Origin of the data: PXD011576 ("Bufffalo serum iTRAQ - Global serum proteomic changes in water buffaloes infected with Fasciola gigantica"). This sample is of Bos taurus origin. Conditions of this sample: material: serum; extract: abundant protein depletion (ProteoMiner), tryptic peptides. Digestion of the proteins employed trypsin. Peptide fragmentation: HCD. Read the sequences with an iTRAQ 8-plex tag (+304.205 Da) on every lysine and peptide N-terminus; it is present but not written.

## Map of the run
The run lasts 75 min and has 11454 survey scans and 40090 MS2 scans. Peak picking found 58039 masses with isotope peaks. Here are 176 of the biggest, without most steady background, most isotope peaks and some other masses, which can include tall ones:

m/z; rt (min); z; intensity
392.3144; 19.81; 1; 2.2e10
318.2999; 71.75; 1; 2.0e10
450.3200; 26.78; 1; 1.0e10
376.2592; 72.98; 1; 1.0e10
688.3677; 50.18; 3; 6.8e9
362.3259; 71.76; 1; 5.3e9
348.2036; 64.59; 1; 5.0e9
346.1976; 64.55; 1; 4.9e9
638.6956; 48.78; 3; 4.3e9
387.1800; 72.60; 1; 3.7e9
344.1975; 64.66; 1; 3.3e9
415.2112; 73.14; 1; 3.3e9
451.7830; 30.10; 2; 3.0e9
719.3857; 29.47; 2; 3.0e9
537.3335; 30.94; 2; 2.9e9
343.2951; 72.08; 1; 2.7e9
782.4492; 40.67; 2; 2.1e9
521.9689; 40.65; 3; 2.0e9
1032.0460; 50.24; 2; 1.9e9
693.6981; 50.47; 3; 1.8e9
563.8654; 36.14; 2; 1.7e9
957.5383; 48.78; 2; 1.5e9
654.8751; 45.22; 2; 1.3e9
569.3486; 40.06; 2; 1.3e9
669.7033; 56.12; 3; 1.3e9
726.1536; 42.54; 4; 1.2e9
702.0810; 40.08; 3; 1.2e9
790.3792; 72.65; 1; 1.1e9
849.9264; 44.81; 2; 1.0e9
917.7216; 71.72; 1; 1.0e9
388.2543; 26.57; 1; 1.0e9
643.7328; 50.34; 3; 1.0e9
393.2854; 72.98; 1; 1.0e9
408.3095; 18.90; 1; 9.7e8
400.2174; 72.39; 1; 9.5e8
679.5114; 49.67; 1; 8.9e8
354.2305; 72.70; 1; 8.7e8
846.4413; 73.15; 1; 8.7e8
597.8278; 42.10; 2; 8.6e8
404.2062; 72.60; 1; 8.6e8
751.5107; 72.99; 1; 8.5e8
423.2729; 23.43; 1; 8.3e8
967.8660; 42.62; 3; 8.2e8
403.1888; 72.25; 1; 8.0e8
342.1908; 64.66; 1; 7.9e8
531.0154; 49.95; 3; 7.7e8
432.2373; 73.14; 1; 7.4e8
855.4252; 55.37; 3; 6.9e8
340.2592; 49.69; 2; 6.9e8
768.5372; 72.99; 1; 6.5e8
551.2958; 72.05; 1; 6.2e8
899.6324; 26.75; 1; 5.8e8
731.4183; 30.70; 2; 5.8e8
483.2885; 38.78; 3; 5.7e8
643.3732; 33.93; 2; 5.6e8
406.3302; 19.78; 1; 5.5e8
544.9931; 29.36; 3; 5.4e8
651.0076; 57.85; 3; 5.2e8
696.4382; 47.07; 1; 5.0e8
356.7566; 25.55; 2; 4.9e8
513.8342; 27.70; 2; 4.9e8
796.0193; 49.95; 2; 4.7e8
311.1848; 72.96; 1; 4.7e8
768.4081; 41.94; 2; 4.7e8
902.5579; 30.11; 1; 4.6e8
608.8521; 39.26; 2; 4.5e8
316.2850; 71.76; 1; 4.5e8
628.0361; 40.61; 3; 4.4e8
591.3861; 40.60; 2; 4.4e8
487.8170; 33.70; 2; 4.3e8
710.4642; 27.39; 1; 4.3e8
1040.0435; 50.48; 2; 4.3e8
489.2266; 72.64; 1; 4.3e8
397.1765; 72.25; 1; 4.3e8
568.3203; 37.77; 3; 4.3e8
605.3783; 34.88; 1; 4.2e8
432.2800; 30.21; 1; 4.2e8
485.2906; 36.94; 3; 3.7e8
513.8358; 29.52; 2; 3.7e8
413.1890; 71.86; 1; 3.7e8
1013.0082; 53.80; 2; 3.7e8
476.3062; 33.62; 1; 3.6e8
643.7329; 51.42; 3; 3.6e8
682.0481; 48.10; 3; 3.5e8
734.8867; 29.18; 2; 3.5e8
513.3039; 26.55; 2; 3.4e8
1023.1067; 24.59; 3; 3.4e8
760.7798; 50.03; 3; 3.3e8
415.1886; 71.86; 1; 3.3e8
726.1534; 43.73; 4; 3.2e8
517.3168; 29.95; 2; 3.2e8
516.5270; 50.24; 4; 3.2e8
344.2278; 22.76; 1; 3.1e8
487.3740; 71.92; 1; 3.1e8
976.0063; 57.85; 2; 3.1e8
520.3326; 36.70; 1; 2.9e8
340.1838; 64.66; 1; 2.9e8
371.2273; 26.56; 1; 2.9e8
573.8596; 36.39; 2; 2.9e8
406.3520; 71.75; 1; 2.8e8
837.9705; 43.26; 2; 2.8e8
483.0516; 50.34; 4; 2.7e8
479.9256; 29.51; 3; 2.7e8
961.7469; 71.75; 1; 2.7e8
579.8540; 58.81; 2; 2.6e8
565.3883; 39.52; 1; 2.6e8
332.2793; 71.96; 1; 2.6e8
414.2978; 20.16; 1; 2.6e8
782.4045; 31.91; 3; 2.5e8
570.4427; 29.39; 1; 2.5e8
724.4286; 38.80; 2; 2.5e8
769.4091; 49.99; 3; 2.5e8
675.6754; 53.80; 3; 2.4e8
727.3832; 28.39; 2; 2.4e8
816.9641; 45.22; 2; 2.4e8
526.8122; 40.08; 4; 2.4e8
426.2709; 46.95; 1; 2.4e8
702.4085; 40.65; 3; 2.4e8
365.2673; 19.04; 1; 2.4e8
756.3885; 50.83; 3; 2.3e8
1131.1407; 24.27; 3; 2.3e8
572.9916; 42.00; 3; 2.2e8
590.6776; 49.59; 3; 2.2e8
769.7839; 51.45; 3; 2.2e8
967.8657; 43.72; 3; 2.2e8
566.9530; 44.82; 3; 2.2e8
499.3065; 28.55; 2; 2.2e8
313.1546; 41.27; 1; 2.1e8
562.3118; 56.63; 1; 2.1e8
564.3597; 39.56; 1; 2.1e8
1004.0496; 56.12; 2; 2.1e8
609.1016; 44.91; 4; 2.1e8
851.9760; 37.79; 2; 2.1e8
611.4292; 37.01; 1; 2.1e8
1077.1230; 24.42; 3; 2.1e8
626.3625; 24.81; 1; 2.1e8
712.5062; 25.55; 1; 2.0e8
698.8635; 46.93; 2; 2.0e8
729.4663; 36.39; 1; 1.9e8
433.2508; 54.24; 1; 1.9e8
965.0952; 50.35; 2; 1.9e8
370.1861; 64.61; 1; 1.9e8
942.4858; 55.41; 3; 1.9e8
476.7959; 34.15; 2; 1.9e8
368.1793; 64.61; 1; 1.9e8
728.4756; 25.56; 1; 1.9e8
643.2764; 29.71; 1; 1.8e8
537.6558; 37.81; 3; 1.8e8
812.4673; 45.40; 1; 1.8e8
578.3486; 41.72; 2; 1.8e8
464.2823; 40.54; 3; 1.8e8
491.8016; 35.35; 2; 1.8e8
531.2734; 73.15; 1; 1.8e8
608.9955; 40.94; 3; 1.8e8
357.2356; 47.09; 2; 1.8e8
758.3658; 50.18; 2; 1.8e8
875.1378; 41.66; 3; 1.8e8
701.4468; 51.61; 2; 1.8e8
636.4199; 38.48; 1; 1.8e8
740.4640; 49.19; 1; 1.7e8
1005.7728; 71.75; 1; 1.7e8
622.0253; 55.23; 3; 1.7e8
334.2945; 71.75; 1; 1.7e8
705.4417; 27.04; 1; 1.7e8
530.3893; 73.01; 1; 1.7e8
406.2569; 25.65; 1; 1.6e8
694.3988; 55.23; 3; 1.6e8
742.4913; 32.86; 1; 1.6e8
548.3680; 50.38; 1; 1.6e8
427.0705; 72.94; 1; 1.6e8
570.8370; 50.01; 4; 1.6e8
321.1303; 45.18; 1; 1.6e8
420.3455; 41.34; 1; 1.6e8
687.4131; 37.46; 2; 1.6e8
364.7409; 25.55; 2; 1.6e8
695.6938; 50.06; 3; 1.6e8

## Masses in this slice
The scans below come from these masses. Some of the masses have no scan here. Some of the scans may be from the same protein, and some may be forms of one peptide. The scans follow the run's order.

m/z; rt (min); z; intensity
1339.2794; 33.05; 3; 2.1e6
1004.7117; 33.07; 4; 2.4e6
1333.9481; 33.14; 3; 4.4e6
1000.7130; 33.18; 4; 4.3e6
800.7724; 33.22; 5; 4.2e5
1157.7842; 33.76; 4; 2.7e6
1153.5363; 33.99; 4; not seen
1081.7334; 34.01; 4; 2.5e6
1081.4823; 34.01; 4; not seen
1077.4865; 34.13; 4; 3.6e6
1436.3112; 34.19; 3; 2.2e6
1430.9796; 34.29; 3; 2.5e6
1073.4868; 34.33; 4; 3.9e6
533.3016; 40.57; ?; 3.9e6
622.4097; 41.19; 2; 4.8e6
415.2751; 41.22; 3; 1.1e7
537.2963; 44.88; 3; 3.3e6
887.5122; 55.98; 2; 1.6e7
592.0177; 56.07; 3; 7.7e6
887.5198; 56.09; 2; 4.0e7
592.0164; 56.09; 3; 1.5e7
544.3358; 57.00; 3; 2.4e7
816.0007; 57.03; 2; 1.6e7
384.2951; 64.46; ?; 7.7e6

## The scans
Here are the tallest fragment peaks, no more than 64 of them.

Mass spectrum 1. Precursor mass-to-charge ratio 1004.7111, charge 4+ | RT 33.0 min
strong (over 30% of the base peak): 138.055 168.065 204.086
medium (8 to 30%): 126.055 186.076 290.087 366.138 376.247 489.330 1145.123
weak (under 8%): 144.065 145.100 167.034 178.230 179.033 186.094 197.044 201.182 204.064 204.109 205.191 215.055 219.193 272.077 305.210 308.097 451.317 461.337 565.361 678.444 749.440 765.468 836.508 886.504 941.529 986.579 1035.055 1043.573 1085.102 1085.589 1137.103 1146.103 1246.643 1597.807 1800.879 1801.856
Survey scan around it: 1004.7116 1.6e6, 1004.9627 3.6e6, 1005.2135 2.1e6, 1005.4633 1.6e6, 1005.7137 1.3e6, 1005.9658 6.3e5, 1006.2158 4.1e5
Annotation:
451.32: y1 +K
565.36: y2 +N
678.44: y3 +I
765.47: y4 +S
836.51: y5 +A
1597.81: y11
376.25: b1 +A
489.33: b2 +I
749.44: b4 +PY
886.50: b5 +H
461.34: a2
138.06: oxonium HexNAc fragment
144.07: oxonium HexNAc fragment
168.07: oxonium HexNAc-2H2O
186.08: oxonium HexNAc-H2O
204.09: oxonium HexNAc
290.09: oxonium NeuGc-H2O
308.10: oxonium NeuGc
366.14: oxonium HexHexNAc
1043.57: Y0++
1145.12: Y1++
1246.64: Y2++
305.21: intact tag
Candidates:
1. AIPYHSYN[Glycan:HexNAc4Hex5NeuGc1]ASINK, 90%
Protein: Coagulation factor IX (F9, P00741, Bos taurus)

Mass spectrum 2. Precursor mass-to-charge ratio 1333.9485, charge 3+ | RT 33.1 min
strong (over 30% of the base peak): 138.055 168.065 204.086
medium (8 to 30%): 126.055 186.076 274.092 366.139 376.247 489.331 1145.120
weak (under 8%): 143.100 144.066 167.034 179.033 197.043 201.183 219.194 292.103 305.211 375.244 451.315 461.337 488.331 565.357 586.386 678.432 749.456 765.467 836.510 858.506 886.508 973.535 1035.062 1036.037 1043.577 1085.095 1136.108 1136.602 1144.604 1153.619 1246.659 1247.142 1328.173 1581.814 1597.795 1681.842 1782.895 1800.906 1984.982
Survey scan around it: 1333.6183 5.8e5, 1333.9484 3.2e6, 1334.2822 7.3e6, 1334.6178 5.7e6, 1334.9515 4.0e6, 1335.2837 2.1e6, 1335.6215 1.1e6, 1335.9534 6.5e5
Annotation:
451.32: y1 +K
565.36: y2 +N
678.43: y3 +I
765.47: y4 +S
836.51: y5 +A
376.25: b1 +A
489.33: b2 +I
586.39: b3 +P
749.46: b4 +Y
886.51: b5 +H
973.54: b6 +S
1136.60: b7 +Y
461.34: a2
858.51: a5
138.06: oxonium HexNAc fragment
144.07: oxonium HexNAc fragment
168.07: oxonium HexNAc-2H2O
186.08: oxonium HexNAc-H2O
204.09: oxonium HexNAc
274.09: oxonium NeuAc-H2O
292.10: oxonium NeuAc
366.14: oxonium HexHexNAc
1043.58: Y0++
1145.12: Y1++
1246.66: Y2++
305.21: intact tag
Candidates:
1. AIPYHSYN[Glycan:HexNAc4Hex5NeuAc1]ASINK, 90%
Protein: Coagulation factor IX (F9, P00741, Bos taurus)

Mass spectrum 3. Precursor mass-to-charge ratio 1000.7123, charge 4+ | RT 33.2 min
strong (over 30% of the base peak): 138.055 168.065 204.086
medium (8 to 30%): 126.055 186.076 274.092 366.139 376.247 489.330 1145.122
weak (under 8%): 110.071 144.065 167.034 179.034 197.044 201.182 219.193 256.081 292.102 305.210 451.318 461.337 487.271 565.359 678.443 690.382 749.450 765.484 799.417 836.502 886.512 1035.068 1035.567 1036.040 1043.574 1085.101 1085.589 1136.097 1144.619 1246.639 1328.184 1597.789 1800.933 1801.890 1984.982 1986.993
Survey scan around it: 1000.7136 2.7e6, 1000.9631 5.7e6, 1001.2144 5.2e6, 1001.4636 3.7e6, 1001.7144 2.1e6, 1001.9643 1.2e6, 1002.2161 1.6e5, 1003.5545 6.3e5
Annotation:
451.32: y1 +K
565.36: y2 +N
678.44: y3 +I
765.48: y4 +S
836.50: y5 +A
799.42: y11++
376.25: b1 +A
489.33: b2 +I
749.45: b4 +PY
886.51: b5 +H
487.27: b6++ +S
461.34: a2
138.06: oxonium HexNAc fragment
144.07: oxonium HexNAc fragment
168.07: oxonium HexNAc-2H2O
186.08: oxonium HexNAc-H2O
204.09: oxonium HexNAc
274.09: oxonium NeuAc-H2O
292.10: oxonium NeuAc
366.14: oxonium HexHexNAc
1043.57: Y0++
1145.12: Y1++
1246.64: Y2++
110.07: imm(H)
305.21: intact tag
Candidates:
1. AIPYHSYN[Glycan:HexNAc4Hex5NeuAc1]ASINK, 90%
Protein: Coagulation factor IX (F9, P00741, Bos taurus)

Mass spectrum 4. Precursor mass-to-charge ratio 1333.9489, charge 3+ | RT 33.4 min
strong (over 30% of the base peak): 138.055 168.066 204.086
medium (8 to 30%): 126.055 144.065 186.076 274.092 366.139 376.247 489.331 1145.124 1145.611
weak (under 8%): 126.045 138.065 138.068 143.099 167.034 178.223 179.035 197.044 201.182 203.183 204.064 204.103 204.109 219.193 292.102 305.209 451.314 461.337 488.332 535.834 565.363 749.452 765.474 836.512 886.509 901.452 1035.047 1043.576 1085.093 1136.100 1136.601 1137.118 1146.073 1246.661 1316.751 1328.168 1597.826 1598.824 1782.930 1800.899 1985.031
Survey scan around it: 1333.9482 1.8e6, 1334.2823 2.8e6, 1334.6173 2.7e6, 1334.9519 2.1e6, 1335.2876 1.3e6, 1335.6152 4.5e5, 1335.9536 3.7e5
Annotation:
451.31: y1 +K
565.36: y2 +N
765.47: y4 +SI
836.51: y5 +A
1597.83: y11
376.25: b1 +A
489.33: b2 +I
749.45: b4 +PY
886.51: b5 +H
1136.60: b7 +SY
461.34: a2
138.06: oxonium HexNAc fragment
144.07: oxonium HexNAc fragment
168.07: oxonium HexNAc-2H2O
186.08: oxonium HexNAc-H2O
204.09: oxonium HexNAc
274.09: oxonium NeuAc-H2O
292.10: oxonium NeuAc
366.14: oxonium HexHexNAc
1043.58: Y0++
1145.12: Y1++
1246.66: Y2++
1598.82: y11 isotope
Candidates:
1. AIPYHSYN[Glycan:HexNAc4Hex5NeuAc1]ASINK, 90%
Protein: Coagulation factor IX (F9, P00741, Bos taurus)

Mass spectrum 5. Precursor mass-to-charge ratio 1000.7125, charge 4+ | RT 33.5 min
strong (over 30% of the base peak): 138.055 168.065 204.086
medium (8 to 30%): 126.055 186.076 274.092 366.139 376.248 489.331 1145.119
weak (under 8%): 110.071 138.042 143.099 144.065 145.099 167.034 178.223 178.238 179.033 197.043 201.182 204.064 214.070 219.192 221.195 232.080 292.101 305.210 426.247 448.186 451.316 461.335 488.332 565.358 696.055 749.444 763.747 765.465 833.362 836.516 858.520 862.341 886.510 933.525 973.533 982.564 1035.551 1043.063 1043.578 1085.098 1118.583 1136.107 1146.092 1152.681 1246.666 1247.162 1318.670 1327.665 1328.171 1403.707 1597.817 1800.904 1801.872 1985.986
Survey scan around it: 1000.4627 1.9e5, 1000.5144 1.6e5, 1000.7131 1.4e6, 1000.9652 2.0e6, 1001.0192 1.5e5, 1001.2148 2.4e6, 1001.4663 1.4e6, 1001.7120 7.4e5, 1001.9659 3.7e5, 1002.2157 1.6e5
Annotation:
451.32: y1 +K
565.36: y2 +N
765.47: y4 +SI
836.52: y5 +A
1597.82: y11
376.25: b1 +A
489.33: b2 +I
749.44: b4 +PY
886.51: b5 +H
973.53: b6 +S
933.53: y6-NH3
1118.58: b7-H2O
461.34: a2
138.06: oxonium HexNAc fragment
144.07: oxonium HexNAc fragment
168.07: oxonium HexNAc-2H2O
186.08: oxonium HexNAc-H2O
204.09: oxonium HexNAc
274.09: oxonium NeuAc-H2O
292.10: oxonium NeuAc
366.14: oxonium HexHexNAc
696.06: Y0+++
763.75: Y1+++
1043.58: Y0++
1145.12: Y1++
1246.67: Y2++
1327.67: Y3++
110.07: imm(H)
305.21: intact tag
1247.16: Y2++ isotope
1328.17: Y3++ isotope
Candidates:
1. AIPYHSYN[Glycan:HexNAc4Hex5NeuAc1]ASINK, 90%
Protein: Coagulation factor IX (F9, P00741, Bos taurus)

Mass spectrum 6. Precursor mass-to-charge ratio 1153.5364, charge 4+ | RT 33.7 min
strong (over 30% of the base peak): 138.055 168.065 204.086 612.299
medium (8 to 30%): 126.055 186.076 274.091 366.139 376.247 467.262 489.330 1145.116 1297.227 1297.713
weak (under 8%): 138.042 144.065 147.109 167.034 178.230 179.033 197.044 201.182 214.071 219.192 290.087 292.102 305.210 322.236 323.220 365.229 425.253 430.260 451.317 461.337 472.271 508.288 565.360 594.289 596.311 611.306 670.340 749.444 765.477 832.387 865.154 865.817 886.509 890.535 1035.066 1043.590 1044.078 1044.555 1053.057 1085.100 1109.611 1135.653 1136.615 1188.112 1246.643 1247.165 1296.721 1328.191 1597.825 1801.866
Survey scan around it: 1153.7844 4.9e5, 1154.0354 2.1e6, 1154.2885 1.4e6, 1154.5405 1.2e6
Annotation:
451.32: y1 +K
565.36: y2 +N
765.48: y4 +SI
1597.83: y11
376.25: b1 +A
489.33: b2 +I
749.44: b4 +PY
886.51: b5 +H
1136.62: b7 +SY
467.26: y6-NH3++
461.34: a2
138.06: oxonium HexNAc fragment
144.07: oxonium HexNAc fragment
168.07: oxonium HexNAc-2H2O
186.08: oxonium HexNAc-H2O
204.09: oxonium HexNAc
366.14: oxonium HexHexNAc
1043.59: Y0++
1145.12: Y1++
1246.64: Y2++
305.21: intact tag
Candidates:
1. AIPYHSYNASINK plus an N-glycan near 2524 Da; its composition is open, taking the precursor as the M+1 isotope peak, 90%
Protein: Coagulation factor IX (F9, P00741, Bos taurus)

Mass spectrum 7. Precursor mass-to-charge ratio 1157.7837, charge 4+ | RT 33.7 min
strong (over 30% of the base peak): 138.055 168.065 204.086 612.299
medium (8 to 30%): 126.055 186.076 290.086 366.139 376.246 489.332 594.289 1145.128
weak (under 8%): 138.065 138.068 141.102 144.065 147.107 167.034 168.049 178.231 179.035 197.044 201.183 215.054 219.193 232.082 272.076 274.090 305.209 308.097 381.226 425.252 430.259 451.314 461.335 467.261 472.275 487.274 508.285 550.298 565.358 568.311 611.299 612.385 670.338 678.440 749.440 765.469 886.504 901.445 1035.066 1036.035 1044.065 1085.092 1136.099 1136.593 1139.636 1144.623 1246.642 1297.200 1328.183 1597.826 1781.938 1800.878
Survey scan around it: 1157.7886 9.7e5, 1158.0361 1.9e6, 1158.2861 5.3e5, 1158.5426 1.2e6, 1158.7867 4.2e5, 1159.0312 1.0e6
Annotation:
451.31: y1 +K
565.36: y2 +N
678.44: y3 +I
765.47: y4 +S
1597.83: y11
376.25: b1 +A
489.33: b2 +I
749.44: b4 +PY
886.50: b5 +H
487.27: b6++ +S
1136.59: b7 +Y
467.26: y6-NH3++
461.34: a2
138.06: oxonium HexNAc fragment
144.07: oxonium HexNAc fragment
168.07: oxonium HexNAc-2H2O
186.08: oxonium HexNAc-H2O
204.09: oxonium HexNAc
366.14: oxonium HexHexNAc
1145.13: Y1++
1246.64: Y2++
305.21: intact tag
Candidates:
1. AIPYHSYNASINK plus an N-glycan near 2540 Da; its composition is open, taking the precursor as the M+2 isotope peak, 90%
Protein: Coagulation factor IX (F9, P00741, Bos taurus)

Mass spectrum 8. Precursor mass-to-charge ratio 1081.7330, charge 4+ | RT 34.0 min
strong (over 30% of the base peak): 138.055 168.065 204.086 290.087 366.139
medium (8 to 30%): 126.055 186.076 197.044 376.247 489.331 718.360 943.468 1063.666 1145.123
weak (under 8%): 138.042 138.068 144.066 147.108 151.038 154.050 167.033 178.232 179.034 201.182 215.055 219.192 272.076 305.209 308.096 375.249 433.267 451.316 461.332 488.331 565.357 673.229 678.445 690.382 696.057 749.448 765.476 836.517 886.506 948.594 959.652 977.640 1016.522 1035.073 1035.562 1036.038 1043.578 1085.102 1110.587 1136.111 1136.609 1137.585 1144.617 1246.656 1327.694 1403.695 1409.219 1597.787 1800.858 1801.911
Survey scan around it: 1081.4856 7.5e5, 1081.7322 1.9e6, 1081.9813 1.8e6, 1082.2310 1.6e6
Annotation:
451.32: y1 +K
565.36: y2 +N
678.45: y3 +I
765.48: y4 +S
836.52: y5 +A
376.25: b1 +A
489.33: b2 +I
749.45: b4 +PY
886.51: b5 +H
1136.61: b7 +SY
461.33: a2
138.06: oxonium HexNAc fragment
144.07: oxonium HexNAc fragment
168.07: oxonium HexNAc-2H2O
186.08: oxonium HexNAc-H2O
204.09: oxonium HexNAc
290.09: oxonium NeuGc-H2O
308.10: oxonium NeuGc
366.14: oxonium HexHexNAc
696.06: Y0+++
1043.58: Y0++
1145.12: Y1++
1246.66: Y2++
1327.69: Y3++
305.21: intact tag
Candidates:
1. AIPYHSYN[Glycan:HexNAc4Hex5NeuGc2]ASINK selected as M+1, 90%
Protein: Coagulation factor IX (F9, P00741, Bos taurus)

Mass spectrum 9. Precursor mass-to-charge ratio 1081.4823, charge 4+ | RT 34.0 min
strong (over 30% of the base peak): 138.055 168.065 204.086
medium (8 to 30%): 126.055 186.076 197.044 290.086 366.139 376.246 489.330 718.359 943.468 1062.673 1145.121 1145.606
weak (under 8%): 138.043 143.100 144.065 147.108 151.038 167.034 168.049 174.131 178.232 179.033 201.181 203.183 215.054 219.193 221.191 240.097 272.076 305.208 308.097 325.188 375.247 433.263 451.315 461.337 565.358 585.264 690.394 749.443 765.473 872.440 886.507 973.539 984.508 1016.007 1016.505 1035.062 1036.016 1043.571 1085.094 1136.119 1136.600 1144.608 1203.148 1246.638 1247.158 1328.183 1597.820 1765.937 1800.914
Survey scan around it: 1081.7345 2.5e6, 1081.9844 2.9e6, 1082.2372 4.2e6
Annotation:
451.32: y1 +K
565.36: y2 +N
765.47: y4 +SI
1597.82: y11
376.25: b1 +A
489.33: b2 +I
749.44: b4 +PY
886.51: b5 +H
973.54: b6 +S
1136.60: b7 +Y
461.34: a2
138.06: oxonium HexNAc fragment
144.07: oxonium HexNAc fragment
168.07: oxonium HexNAc-2H2O
186.08: oxonium HexNAc-H2O
204.09: oxonium HexNAc
290.09: oxonium NeuGc-H2O
308.10: oxonium NeuGc
366.14: oxonium HexHexNAc
1043.57: Y0++
1145.12: Y1++
1246.64: Y2++
305.21: intact tag
Candidates:
1. AIPYHSYN[Glycan:HexNAc4Hex5NeuGc2]ASINK, 90%
Protein: Coagulation factor IX (F9, P00741, Bos taurus)

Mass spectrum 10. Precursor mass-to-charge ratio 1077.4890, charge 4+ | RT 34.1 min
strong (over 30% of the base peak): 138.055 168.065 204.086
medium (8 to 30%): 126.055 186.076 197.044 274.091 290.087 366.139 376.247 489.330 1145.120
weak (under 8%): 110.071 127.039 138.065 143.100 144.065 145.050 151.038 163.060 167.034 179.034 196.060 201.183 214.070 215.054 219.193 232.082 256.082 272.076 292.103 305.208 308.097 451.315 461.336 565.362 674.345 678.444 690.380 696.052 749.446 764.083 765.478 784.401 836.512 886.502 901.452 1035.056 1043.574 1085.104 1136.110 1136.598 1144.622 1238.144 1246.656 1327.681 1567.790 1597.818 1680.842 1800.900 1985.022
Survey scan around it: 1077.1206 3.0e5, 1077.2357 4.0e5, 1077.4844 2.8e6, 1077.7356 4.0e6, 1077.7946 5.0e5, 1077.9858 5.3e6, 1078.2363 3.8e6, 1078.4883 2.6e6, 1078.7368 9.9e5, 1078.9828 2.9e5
Annotation:
451.32: y1 +K
565.36: y2 +N
678.44: y3 +I
765.48: y4 +S
836.51: y5 +A
1597.82: y11
376.25: b1 +A
489.33: b2 +I
749.45: b4 +PY
886.50: b5 +H
1136.60: b7 +SY
461.34: a2
138.06: oxonium HexNAc fragment
144.07: oxonium HexNAc fragment
168.07: oxonium HexNAc-2H2O
186.08: oxonium HexNAc-H2O
204.09: oxonium HexNAc
274.09: oxonium NeuAc-H2O
290.09: oxonium NeuGc-H2O
292.10: oxonium NeuAc
308.10: oxonium NeuGc
366.14: oxonium HexHexNAc
696.05: Y0+++
1043.57: Y0++
1145.12: Y1++
1246.66: Y2++
1327.68: Y3++
110.07: imm(H)
305.21: intact tag
Candidates:
1. AIPYHSYN[Glycan:HexNAc4Hex5NeuAc1NeuGc1]ASINK, 90%
Protein: Coagulation factor IX (F9, P00741, Bos taurus)

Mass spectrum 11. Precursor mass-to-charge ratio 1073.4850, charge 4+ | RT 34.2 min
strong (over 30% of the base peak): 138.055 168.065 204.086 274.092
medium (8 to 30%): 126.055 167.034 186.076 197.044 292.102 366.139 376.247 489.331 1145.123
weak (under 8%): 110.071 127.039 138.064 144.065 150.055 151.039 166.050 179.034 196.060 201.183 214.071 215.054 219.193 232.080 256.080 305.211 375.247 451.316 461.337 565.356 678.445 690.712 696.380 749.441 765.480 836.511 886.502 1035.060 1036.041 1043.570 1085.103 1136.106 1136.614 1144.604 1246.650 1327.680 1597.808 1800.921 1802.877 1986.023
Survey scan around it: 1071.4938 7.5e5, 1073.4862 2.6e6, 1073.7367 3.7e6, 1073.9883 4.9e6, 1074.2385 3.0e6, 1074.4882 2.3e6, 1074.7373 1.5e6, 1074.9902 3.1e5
Annotation:
451.32: y1 +K
565.36: y2 +N
678.45: y3 +I
765.48: y4 +S
836.51: y5 +A
1597.81: y11
376.25: b1 +A
489.33: b2 +I
749.44: b4 +PY
886.50: b5 +H
1136.61: b7 +SY
461.34: a2
138.06: oxonium HexNAc fragment
144.07: oxonium HexNAc fragment
168.07: oxonium HexNAc-2H2O
186.08: oxonium HexNAc-H2O
204.09: oxonium HexNAc
274.09: oxonium NeuAc-H2O
292.10: oxonium NeuAc
366.14: oxonium HexHexNAc
1043.57: Y0++
1145.12: Y1++
1246.65: Y2++
1327.68: Y3++
110.07: imm(H)
305.21: intact tag
Candidates:
1. AIPYHSYN[Glycan:HexNAc4Hex5NeuAc2]ASINK, 90%
Protein: Coagulation factor IX (F9, P00741, Bos taurus)

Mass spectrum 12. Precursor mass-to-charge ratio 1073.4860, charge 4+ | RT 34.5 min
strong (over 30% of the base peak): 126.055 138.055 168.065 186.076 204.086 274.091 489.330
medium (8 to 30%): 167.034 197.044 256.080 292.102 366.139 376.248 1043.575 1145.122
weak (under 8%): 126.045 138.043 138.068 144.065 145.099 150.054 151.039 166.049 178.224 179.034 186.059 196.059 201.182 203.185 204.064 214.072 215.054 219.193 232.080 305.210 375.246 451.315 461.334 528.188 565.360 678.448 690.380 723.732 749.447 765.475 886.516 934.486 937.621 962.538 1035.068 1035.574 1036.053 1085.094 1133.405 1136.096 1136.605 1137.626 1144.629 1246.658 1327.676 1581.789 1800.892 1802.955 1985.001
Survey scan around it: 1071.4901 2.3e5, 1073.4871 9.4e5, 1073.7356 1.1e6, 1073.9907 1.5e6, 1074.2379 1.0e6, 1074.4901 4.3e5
Annotation:
451.32: y1 +K
565.36: y2 +N
678.45: y3 +I
765.48: y4 +S
376.25: b1 +A
489.33: b2 +I
749.45: b4 +PY
886.52: b5 +H
1136.61: b7 +SY
461.33: a2
138.06: oxonium HexNAc fragment
144.07: oxonium HexNAc fragment
168.07: oxonium HexNAc-2H2O
186.08: oxonium HexNAc-H2O
204.09: oxonium HexNAc
274.09: oxonium NeuAc-H2O
292.10: oxonium NeuAc
366.14: oxonium HexHexNAc
528.19: oxonium Hex2HexNAc
1043.58: Y0++
1145.12: Y1++
1246.66: Y2++
1327.68: Y3++
305.21: intact tag
Candidates:
1. AIPYHSYN[Glycan:HexNAc4Hex5NeuAc2]ASINK, 90%
Protein: Coagulation factor IX (F9, P00741, Bos taurus)

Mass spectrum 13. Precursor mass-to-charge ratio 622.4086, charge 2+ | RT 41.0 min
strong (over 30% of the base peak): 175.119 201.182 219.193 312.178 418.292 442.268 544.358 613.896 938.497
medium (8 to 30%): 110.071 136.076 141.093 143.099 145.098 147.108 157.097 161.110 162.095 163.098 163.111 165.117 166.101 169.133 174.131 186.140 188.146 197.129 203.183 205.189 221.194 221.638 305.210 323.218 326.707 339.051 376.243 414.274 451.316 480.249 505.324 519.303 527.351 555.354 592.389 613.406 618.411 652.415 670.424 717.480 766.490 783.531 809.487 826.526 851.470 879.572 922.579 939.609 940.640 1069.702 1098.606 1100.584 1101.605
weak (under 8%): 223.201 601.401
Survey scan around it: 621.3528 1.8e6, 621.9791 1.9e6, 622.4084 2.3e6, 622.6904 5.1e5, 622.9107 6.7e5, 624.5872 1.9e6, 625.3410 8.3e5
Annotation:
175.12: y1 +R
826.53: y7
418.29: b1 +L
505.32: b2 +S
618.41: b3 +I
717.48: b4 +V
1069.70: b7 +PVR
613.41: p-H2O++
613.90: p-NH3++
305.21: intact tag
Candidates:
1. LSIVPVRR, 90%
Protein: Small ribosomal subunit protein uS5 (RPS2, O18789, Bos taurus)

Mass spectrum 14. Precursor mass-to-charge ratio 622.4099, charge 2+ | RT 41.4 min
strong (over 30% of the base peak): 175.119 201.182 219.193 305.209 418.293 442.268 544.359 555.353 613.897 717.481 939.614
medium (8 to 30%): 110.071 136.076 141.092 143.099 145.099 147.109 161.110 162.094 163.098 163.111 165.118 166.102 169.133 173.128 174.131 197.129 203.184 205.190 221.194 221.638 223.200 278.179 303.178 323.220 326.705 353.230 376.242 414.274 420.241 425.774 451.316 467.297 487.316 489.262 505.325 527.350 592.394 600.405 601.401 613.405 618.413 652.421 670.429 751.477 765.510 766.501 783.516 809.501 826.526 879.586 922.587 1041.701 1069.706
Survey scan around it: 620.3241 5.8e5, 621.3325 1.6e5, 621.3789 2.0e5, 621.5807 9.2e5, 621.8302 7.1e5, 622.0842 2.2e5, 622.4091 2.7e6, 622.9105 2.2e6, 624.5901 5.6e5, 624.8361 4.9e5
The same precursor as scan 13 and at about the same time. Recurring here: scan 13's b1, b2, b3, b4, b7, y1 and y7.
Annotation:
175.12: y1 +R
826.53: y7
418.29: b1 +L
505.33: b2 +S
618.41: b3 +I
717.48: b4 +V
1069.71: b7 +PVR
809.50: y7-NH3
487.32: b2-H2O
600.41: b3-H2O
1041.70: a7
613.41: p-H2O++
613.90: p-NH3++
353.23: int PVR
Candidates:
1. LSIVPVRR, 90%
Protein: Small ribosomal subunit protein uS5 (RPS2, O18789, Bos taurus)

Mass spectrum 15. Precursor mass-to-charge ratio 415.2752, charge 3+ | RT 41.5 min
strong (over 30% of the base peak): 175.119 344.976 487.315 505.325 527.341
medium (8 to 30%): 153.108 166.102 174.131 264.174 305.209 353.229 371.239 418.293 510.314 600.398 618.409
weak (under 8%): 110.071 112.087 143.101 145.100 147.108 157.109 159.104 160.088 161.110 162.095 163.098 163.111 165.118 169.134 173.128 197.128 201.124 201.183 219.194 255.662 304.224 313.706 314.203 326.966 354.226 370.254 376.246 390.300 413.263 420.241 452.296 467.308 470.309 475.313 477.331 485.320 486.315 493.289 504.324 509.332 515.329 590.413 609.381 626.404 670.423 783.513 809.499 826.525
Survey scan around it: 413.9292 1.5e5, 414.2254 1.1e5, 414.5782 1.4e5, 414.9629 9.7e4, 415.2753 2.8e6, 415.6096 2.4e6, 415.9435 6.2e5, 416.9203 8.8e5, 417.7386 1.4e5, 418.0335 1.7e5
The same neutral mass as scan 13, at another charge. The peaks in common include that scan's b1, b2, b3, y1 and y7.
Annotation:
175.12: y1 +R
527.34: y4 +PVR
264.17: y4++
626.40: y5 +V
313.71: y5++
370.25: y6++ +I
826.53: y7 +S
418.29: b1 +L
505.33: b2 +S
618.41: b3 +I
157.11: y1-H2O
413.26: y3-NH3
509.33: y4-H2O
510.31: y4-NH3
255.66: y4-NH3++
609.38: y5-NH3
809.50: y7-NH3
487.32: b2-H2O
600.40: b3-H2O
390.30: a1
477.33: a2
590.41: a3
169.13: int VP-CO
173.13: int SI-CO
197.13: int VP
201.12: int SI
353.23: int PVR
452.30: int VPVR
112.09: imm(R-NH3)
Candidates:
1. LSIVPVRR, 99%
Protein: Small ribosomal subunit protein uS5 (RPS2, O18789, Bos taurus)

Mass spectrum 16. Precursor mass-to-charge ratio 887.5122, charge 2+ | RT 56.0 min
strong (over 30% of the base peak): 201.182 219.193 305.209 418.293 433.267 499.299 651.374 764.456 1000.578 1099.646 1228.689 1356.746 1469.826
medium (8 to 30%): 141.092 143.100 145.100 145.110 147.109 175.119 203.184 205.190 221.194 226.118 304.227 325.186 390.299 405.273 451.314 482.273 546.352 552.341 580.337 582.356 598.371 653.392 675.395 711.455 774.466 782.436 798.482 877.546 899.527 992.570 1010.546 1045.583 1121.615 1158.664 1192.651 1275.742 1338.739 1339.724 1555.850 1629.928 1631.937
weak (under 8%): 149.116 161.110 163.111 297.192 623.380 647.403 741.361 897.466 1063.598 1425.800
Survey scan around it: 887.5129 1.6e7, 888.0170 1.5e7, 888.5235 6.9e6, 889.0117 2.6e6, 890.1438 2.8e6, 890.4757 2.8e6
Annotation:
175.12: y1 +R
499.30: y5
598.37: y6 +V
711.46: y7 +L
798.48: y8 +S
899.53: y9 +T
1000.58: y10 +T
1099.65: y11 +V
1228.69: y12 +E
1356.75: y13 +Q
418.29: b1 +I
546.35: b2 +Q
675.40: b3 +E
774.47: b4 +V
1063.60: b7 +TTS
1275.74: b9 +LV
482.27: y5-NH3
1338.74: y13-H2O
1339.72: y13-NH3
1045.58: b7-H2O
1158.66: b8-H2O
390.30: a1
647.40: a3
226.12: int PGA
325.19: int VPGA
Candidates:
1. IQEVTTSLVPGAVR, 90%
Protein: Resistin (RETN, Q762I5, Bos taurus)
Likely co-fragmented peptide: QFAILDEAMK (2+, m/z 887.50): y1 451.31, b2 580.34, y2 582.36, b3 651.37, y3 653.39, b4 764.46, y4 782.44, b5 877.55, y5 897.47, b6 992.57, y6 1010.55, b7 1121.62, b8 1192.65

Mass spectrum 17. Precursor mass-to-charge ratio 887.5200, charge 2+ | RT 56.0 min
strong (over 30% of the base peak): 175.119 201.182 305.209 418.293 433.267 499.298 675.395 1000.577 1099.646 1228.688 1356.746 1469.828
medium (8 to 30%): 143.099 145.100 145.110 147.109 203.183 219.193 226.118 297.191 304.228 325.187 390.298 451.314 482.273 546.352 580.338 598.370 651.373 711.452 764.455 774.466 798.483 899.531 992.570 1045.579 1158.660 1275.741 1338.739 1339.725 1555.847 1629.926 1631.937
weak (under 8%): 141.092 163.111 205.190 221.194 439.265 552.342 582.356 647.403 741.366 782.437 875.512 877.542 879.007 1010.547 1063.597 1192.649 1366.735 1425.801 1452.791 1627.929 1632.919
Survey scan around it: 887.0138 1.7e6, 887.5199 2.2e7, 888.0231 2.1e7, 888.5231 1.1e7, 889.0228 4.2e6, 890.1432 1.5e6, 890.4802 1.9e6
Same precursor as scan 16 and at about the same time. The peaks in common include that scan's y6, y7, y8, y9, y10, y11, y12 and y13.
Annotation:
175.12: y1 +R
499.30: y5
598.37: y6 +V
711.45: y7 +L
798.48: y8 +S
899.53: y9 +T
1000.58: y10 +T
1099.65: y11 +V
1228.69: y12 +E
1356.75: y13 +Q
418.29: b1 +I
546.35: b2 +Q
675.40: b3 +E
774.47: b4 +V
875.51: b5 +T
1063.60: b7 +TS
1275.74: b9 +LV
482.27: y5-NH3
1338.74: y13-H2O
1339.73: y13-NH3
1045.58: b7-H2O
1158.66: b8-H2O
390.30: a1
647.40: a3
879.01: p-NH3++
226.12: int PGA
325.19: int VPGA
Candidates:
1. IQEVTTSLVPGAVR, 99%
Protein: Resistin (RETN, Q762I5, Bos taurus)
Likely co-fragmented peptide: QFAILDEAMK (2+, m/z 887.50): y1 451.31, b2 580.34, y2 582.36, b3 651.37, b4 764.46, y4 782.44, b5 877.54, b6 992.57, y6 1010.55, b8 1192.65

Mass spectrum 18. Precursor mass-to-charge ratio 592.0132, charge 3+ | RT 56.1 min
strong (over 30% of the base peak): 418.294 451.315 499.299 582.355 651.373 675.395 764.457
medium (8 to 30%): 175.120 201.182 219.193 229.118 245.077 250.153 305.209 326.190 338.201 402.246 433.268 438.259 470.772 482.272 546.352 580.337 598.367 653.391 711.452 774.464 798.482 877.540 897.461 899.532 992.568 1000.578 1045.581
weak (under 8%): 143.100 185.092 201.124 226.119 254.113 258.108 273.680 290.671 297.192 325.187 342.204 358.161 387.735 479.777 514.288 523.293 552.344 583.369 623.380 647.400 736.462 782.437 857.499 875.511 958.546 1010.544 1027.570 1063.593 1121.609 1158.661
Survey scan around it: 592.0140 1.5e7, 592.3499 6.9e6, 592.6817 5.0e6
The same neutral mass as scan 17, at another charge and at about the same time. Recurring here: scan 17's b7, y1, y5, y6, y7, y8, y9 and y10.
Annotation:
175.12: y1 +R
402.25: y4 +GAV
499.30: y5 +P
250.15: y5++
598.37: y6 +V
711.45: y7 +L
798.48: y8 +S
899.53: y9 +T
1000.58: y10 +T
418.29: b1 +I
546.35: b2 +Q
675.40: b3 +E
774.46: b4 +V
875.51: b5 +T
1063.59: b7 +TS
482.27: y5-NH3
857.50: b5-H2O
958.55: b6-H2O
1045.58: b7-H2O
1158.66: b8-H2O
647.40: a3
201.12: int VT
226.12: int PGA
229.12: int EV
258.11: int QE
325.19: int VPGA
Candidates:
1. IQEVTTSLVPGAVR, 99%
Protein: Resistin (RETN, Q762I5, Bos taurus)
Likely co-fragmented peptide: QFAILDEAMK (3+, m/z 592.00): y1 451.32, b2 580.34, y2 582.36, b3 651.37, y3 653.39, b4 764.46, y4 782.44, b5 877.54, y5 897.46, b6 992.57, y6 1010.54, b7 1121.61

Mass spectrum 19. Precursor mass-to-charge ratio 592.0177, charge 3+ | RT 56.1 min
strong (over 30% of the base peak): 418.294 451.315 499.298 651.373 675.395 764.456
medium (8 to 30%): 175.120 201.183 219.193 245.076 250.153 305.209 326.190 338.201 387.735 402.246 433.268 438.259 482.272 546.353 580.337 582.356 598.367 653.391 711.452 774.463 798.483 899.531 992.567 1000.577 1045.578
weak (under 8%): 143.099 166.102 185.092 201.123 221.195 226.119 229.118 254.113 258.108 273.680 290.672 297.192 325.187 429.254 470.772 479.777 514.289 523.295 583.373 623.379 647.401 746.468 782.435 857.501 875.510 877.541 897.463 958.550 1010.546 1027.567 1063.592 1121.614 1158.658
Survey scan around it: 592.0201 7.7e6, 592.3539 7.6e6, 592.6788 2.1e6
Same neutral mass as scan 17, in a different charge state and at about the same time. Recurring here: scan 17's b7, y1, y5, y6, y7, y8, y9 and y10.
Annotation:
175.12: y1 +R
402.25: y4 +GAV
499.30: y5 +P
250.15: y5++
598.37: y6 +V
711.45: y7 +L
798.48: y8 +S
899.53: y9 +T
1000.58: y10 +T
418.29: b1 +I
546.35: b2 +Q
675.40: b3 +E
774.46: b4 +V
875.51: b5 +T
1063.59: b7 +TS
482.27: y5-NH3
857.50: b5-H2O
958.55: b6-H2O
1045.58: b7-H2O
1158.66: b8-H2O
647.40: a3
746.47: a4
201.12: int VT
226.12: int PGA
229.12: int EV
258.11: int QE
325.19: int VPGA
Candidates:
1. IQEVTTSLVPGAVR, 99%
Protein: Resistin (RETN, Q762I5, Bos taurus)
Likely co-fragmented peptide: QFAILDEAMK (3+, m/z 592.00): y1 451.32, b2 580.34, y2 582.36, b3 651.37, y3 653.39, b4 764.46, y4 782.44, b5 877.54, y5 897.46, b6 992.57, y6 1010.55, b7 1121.61

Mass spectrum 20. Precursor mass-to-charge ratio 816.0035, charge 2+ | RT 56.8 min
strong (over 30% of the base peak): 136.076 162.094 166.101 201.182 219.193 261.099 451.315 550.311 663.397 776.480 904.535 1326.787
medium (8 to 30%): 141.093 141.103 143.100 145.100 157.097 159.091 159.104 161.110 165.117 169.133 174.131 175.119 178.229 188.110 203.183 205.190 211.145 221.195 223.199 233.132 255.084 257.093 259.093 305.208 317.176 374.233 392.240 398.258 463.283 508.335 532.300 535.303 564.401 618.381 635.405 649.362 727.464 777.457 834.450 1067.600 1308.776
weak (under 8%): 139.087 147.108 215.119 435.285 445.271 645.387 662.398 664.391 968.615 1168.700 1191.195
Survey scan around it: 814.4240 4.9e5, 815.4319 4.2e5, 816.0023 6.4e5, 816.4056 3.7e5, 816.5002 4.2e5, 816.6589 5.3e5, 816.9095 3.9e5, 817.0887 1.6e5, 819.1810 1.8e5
Annotation:
451.32: y1 +K
564.40: y2 +L
727.46: y3 +Y
968.62: y5 +LQ
392.24: b1 +S
463.28: b2 +A
550.31: b3 +S
663.40: b4 +I
776.48: b5 +L
904.54: b6 +Q
1067.60: b7 +Y
445.27: b2-H2O
532.30: b3-H2O
645.39: b4-H2O
435.29: a2
635.41: a4
136.08: imm(Y)
Candidates:
1. SASILQYLK, 99%
Protein: Coagulation factor IX (F9, P00741, Bos taurus)

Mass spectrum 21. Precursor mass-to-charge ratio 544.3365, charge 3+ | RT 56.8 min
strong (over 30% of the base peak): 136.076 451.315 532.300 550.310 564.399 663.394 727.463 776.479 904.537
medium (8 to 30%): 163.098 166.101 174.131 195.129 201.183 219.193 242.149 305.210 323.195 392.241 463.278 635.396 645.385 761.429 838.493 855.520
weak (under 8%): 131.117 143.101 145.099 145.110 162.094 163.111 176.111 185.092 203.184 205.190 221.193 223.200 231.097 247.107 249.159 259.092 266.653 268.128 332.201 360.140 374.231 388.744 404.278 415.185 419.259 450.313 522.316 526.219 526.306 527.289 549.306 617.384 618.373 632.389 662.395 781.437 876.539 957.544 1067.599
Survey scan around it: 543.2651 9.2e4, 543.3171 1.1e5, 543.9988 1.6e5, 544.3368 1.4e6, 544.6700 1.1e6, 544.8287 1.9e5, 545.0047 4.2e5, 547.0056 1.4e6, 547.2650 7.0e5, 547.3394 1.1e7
The same neutral mass as scan 20, in a different charge state and at about the same time. Recurring here: scan 20's b3, b4, b5, b6, b7, y1, y2 and y3.
Annotation:
451.32: y1 +K
564.40: y2 +L
727.46: y3 +Y
855.52: y4 +Q
392.24: b1 +S
463.28: b2 +A
550.31: b3 +S
663.39: b4 +I
776.48: b5 +L
904.54: b6 +Q
1067.60: b7 +Y
838.49: y4-NH3
532.30: b3-H2O
645.39: b4-H2O
522.32: a3
635.40: a4
876.54: a6
242.15: int LQ
136.08: imm(Y)
305.21: intact tag
Candidates:
1. SASILQYLK, 99%
Protein: Coagulation factor IX (F9, P00741, Bos taurus)

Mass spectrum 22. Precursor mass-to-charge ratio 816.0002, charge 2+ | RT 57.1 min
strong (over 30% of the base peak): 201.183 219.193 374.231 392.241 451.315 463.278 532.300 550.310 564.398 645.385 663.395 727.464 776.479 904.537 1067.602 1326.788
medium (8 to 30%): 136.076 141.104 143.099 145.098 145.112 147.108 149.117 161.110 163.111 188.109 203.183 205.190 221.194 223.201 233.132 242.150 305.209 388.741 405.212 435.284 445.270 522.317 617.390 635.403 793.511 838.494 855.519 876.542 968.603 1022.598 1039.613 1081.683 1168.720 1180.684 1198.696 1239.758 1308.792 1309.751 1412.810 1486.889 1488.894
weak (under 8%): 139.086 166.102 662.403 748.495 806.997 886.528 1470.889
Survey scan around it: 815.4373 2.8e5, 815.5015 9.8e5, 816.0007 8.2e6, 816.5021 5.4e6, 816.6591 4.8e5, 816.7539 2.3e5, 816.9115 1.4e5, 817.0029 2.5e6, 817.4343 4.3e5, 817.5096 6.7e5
Same neutral mass as scan 21, at another charge and at about the same time. Recurring here: scan 21's b4, b5, b6, b7, y1, y2, y3 and y4.
Annotation:
451.32: y1 +K
564.40: y2 +L
727.46: y3 +Y
855.52: y4 +Q
968.60: y5 +L
1081.68: y6 +I
1168.72: y7 +S
1239.76: y8 +A
392.24: b1 +S
463.28: b2 +A
550.31: b3 +S
663.40: b4 +I
776.48: b5 +L
904.54: b6 +Q
1067.60: b7 +Y
1180.68: b8 +L
838.49: y4-NH3
445.27: b2-H2O
532.30: b3-H2O
645.39: b4-H2O
886.53: b6-H2O
435.28: a2
522.32: a3
635.40: a4
876.54: a6
807.00: p-H2O++
242.15: int LQ
405.21: int LQY
136.08: imm(Y)
305.21: intact tag
Candidates:
1. SASILQYLK, 99%
Protein: Coagulation factor IX (F9, P00741, Bos taurus)

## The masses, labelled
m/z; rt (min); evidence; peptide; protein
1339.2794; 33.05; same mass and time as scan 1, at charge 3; AIPYHSYN[Glycan:HexNAc4Hex5NeuGc1]ASINK; F9
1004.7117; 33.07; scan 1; AIPYHSYN[Glycan:HexNAc4Hex5NeuGc1]ASINK; F9
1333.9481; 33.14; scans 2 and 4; AIPYHSYN[Glycan:HexNAc4Hex5NeuAc1]ASINK; F9
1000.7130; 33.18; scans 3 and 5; AIPYHSYN[Glycan:HexNAc4Hex5NeuAc1]ASINK; F9
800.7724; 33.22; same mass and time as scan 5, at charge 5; AIPYHSYN[Glycan:HexNAc4Hex5NeuAc1]ASINK; F9
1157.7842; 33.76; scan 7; AIPYHSYNASINK plus an N-glycan near 2540 Da; its composition is open, taking the precursor as the M+2 isotope peak; F9
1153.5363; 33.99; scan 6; AIPYHSYNASINK carrying about 2524 Da of N-glycan of unsettled composition, taking the precursor as the M+1 isotope peak; F9
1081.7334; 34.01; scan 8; AIPYHSYN[Glycan:HexNAc4Hex5NeuGc2]ASINK selected as M+1; F9
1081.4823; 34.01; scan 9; AIPYHSYN[Glycan:HexNAc4Hex5NeuGc2]ASINK; F9
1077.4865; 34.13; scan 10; AIPYHSYN[Glycan:HexNAc4Hex5NeuAc1NeuGc1]ASINK; F9
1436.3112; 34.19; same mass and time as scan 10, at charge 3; AIPYHSYN[Glycan:HexNAc4Hex5NeuAc1NeuGc1]ASINK; F9
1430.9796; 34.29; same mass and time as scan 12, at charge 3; AIPYHSYN[Glycan:HexNAc4Hex5NeuAc2]ASINK; F9
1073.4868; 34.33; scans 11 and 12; AIPYHSYN[Glycan:HexNAc4Hex5NeuAc2]ASINK; F9
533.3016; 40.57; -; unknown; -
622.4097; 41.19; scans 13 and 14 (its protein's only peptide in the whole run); LSIVPVRR; RPS2 (rests on one peptide)
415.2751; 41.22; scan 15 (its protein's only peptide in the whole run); LSIVPVRR; RPS2 (rests on one peptide)
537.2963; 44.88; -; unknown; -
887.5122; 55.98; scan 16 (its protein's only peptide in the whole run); IQEVTTSLVPGAVR; RETN (rests on one peptide)
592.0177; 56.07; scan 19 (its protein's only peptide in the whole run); IQEVTTSLVPGAVR; RETN (rests on one peptide)
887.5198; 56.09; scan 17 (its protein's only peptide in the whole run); IQEVTTSLVPGAVR; RETN (rests on one peptide)
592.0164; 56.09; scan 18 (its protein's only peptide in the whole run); IQEVTTSLVPGAVR; RETN (rests on one peptide)
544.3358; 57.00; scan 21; SASILQYLK; F9
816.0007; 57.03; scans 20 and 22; SASILQYLK; F9
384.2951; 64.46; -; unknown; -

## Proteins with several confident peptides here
- Scans 1, 2, 3, 4, 5, 6, 7, 8, 9, 10, 11, 12, 20, 21 and 22: 2 peptides of Coagulation factor IX (F9, P00741, Bos taurus). These scans cover residues 300-312 and 366-374 of its 462 residues.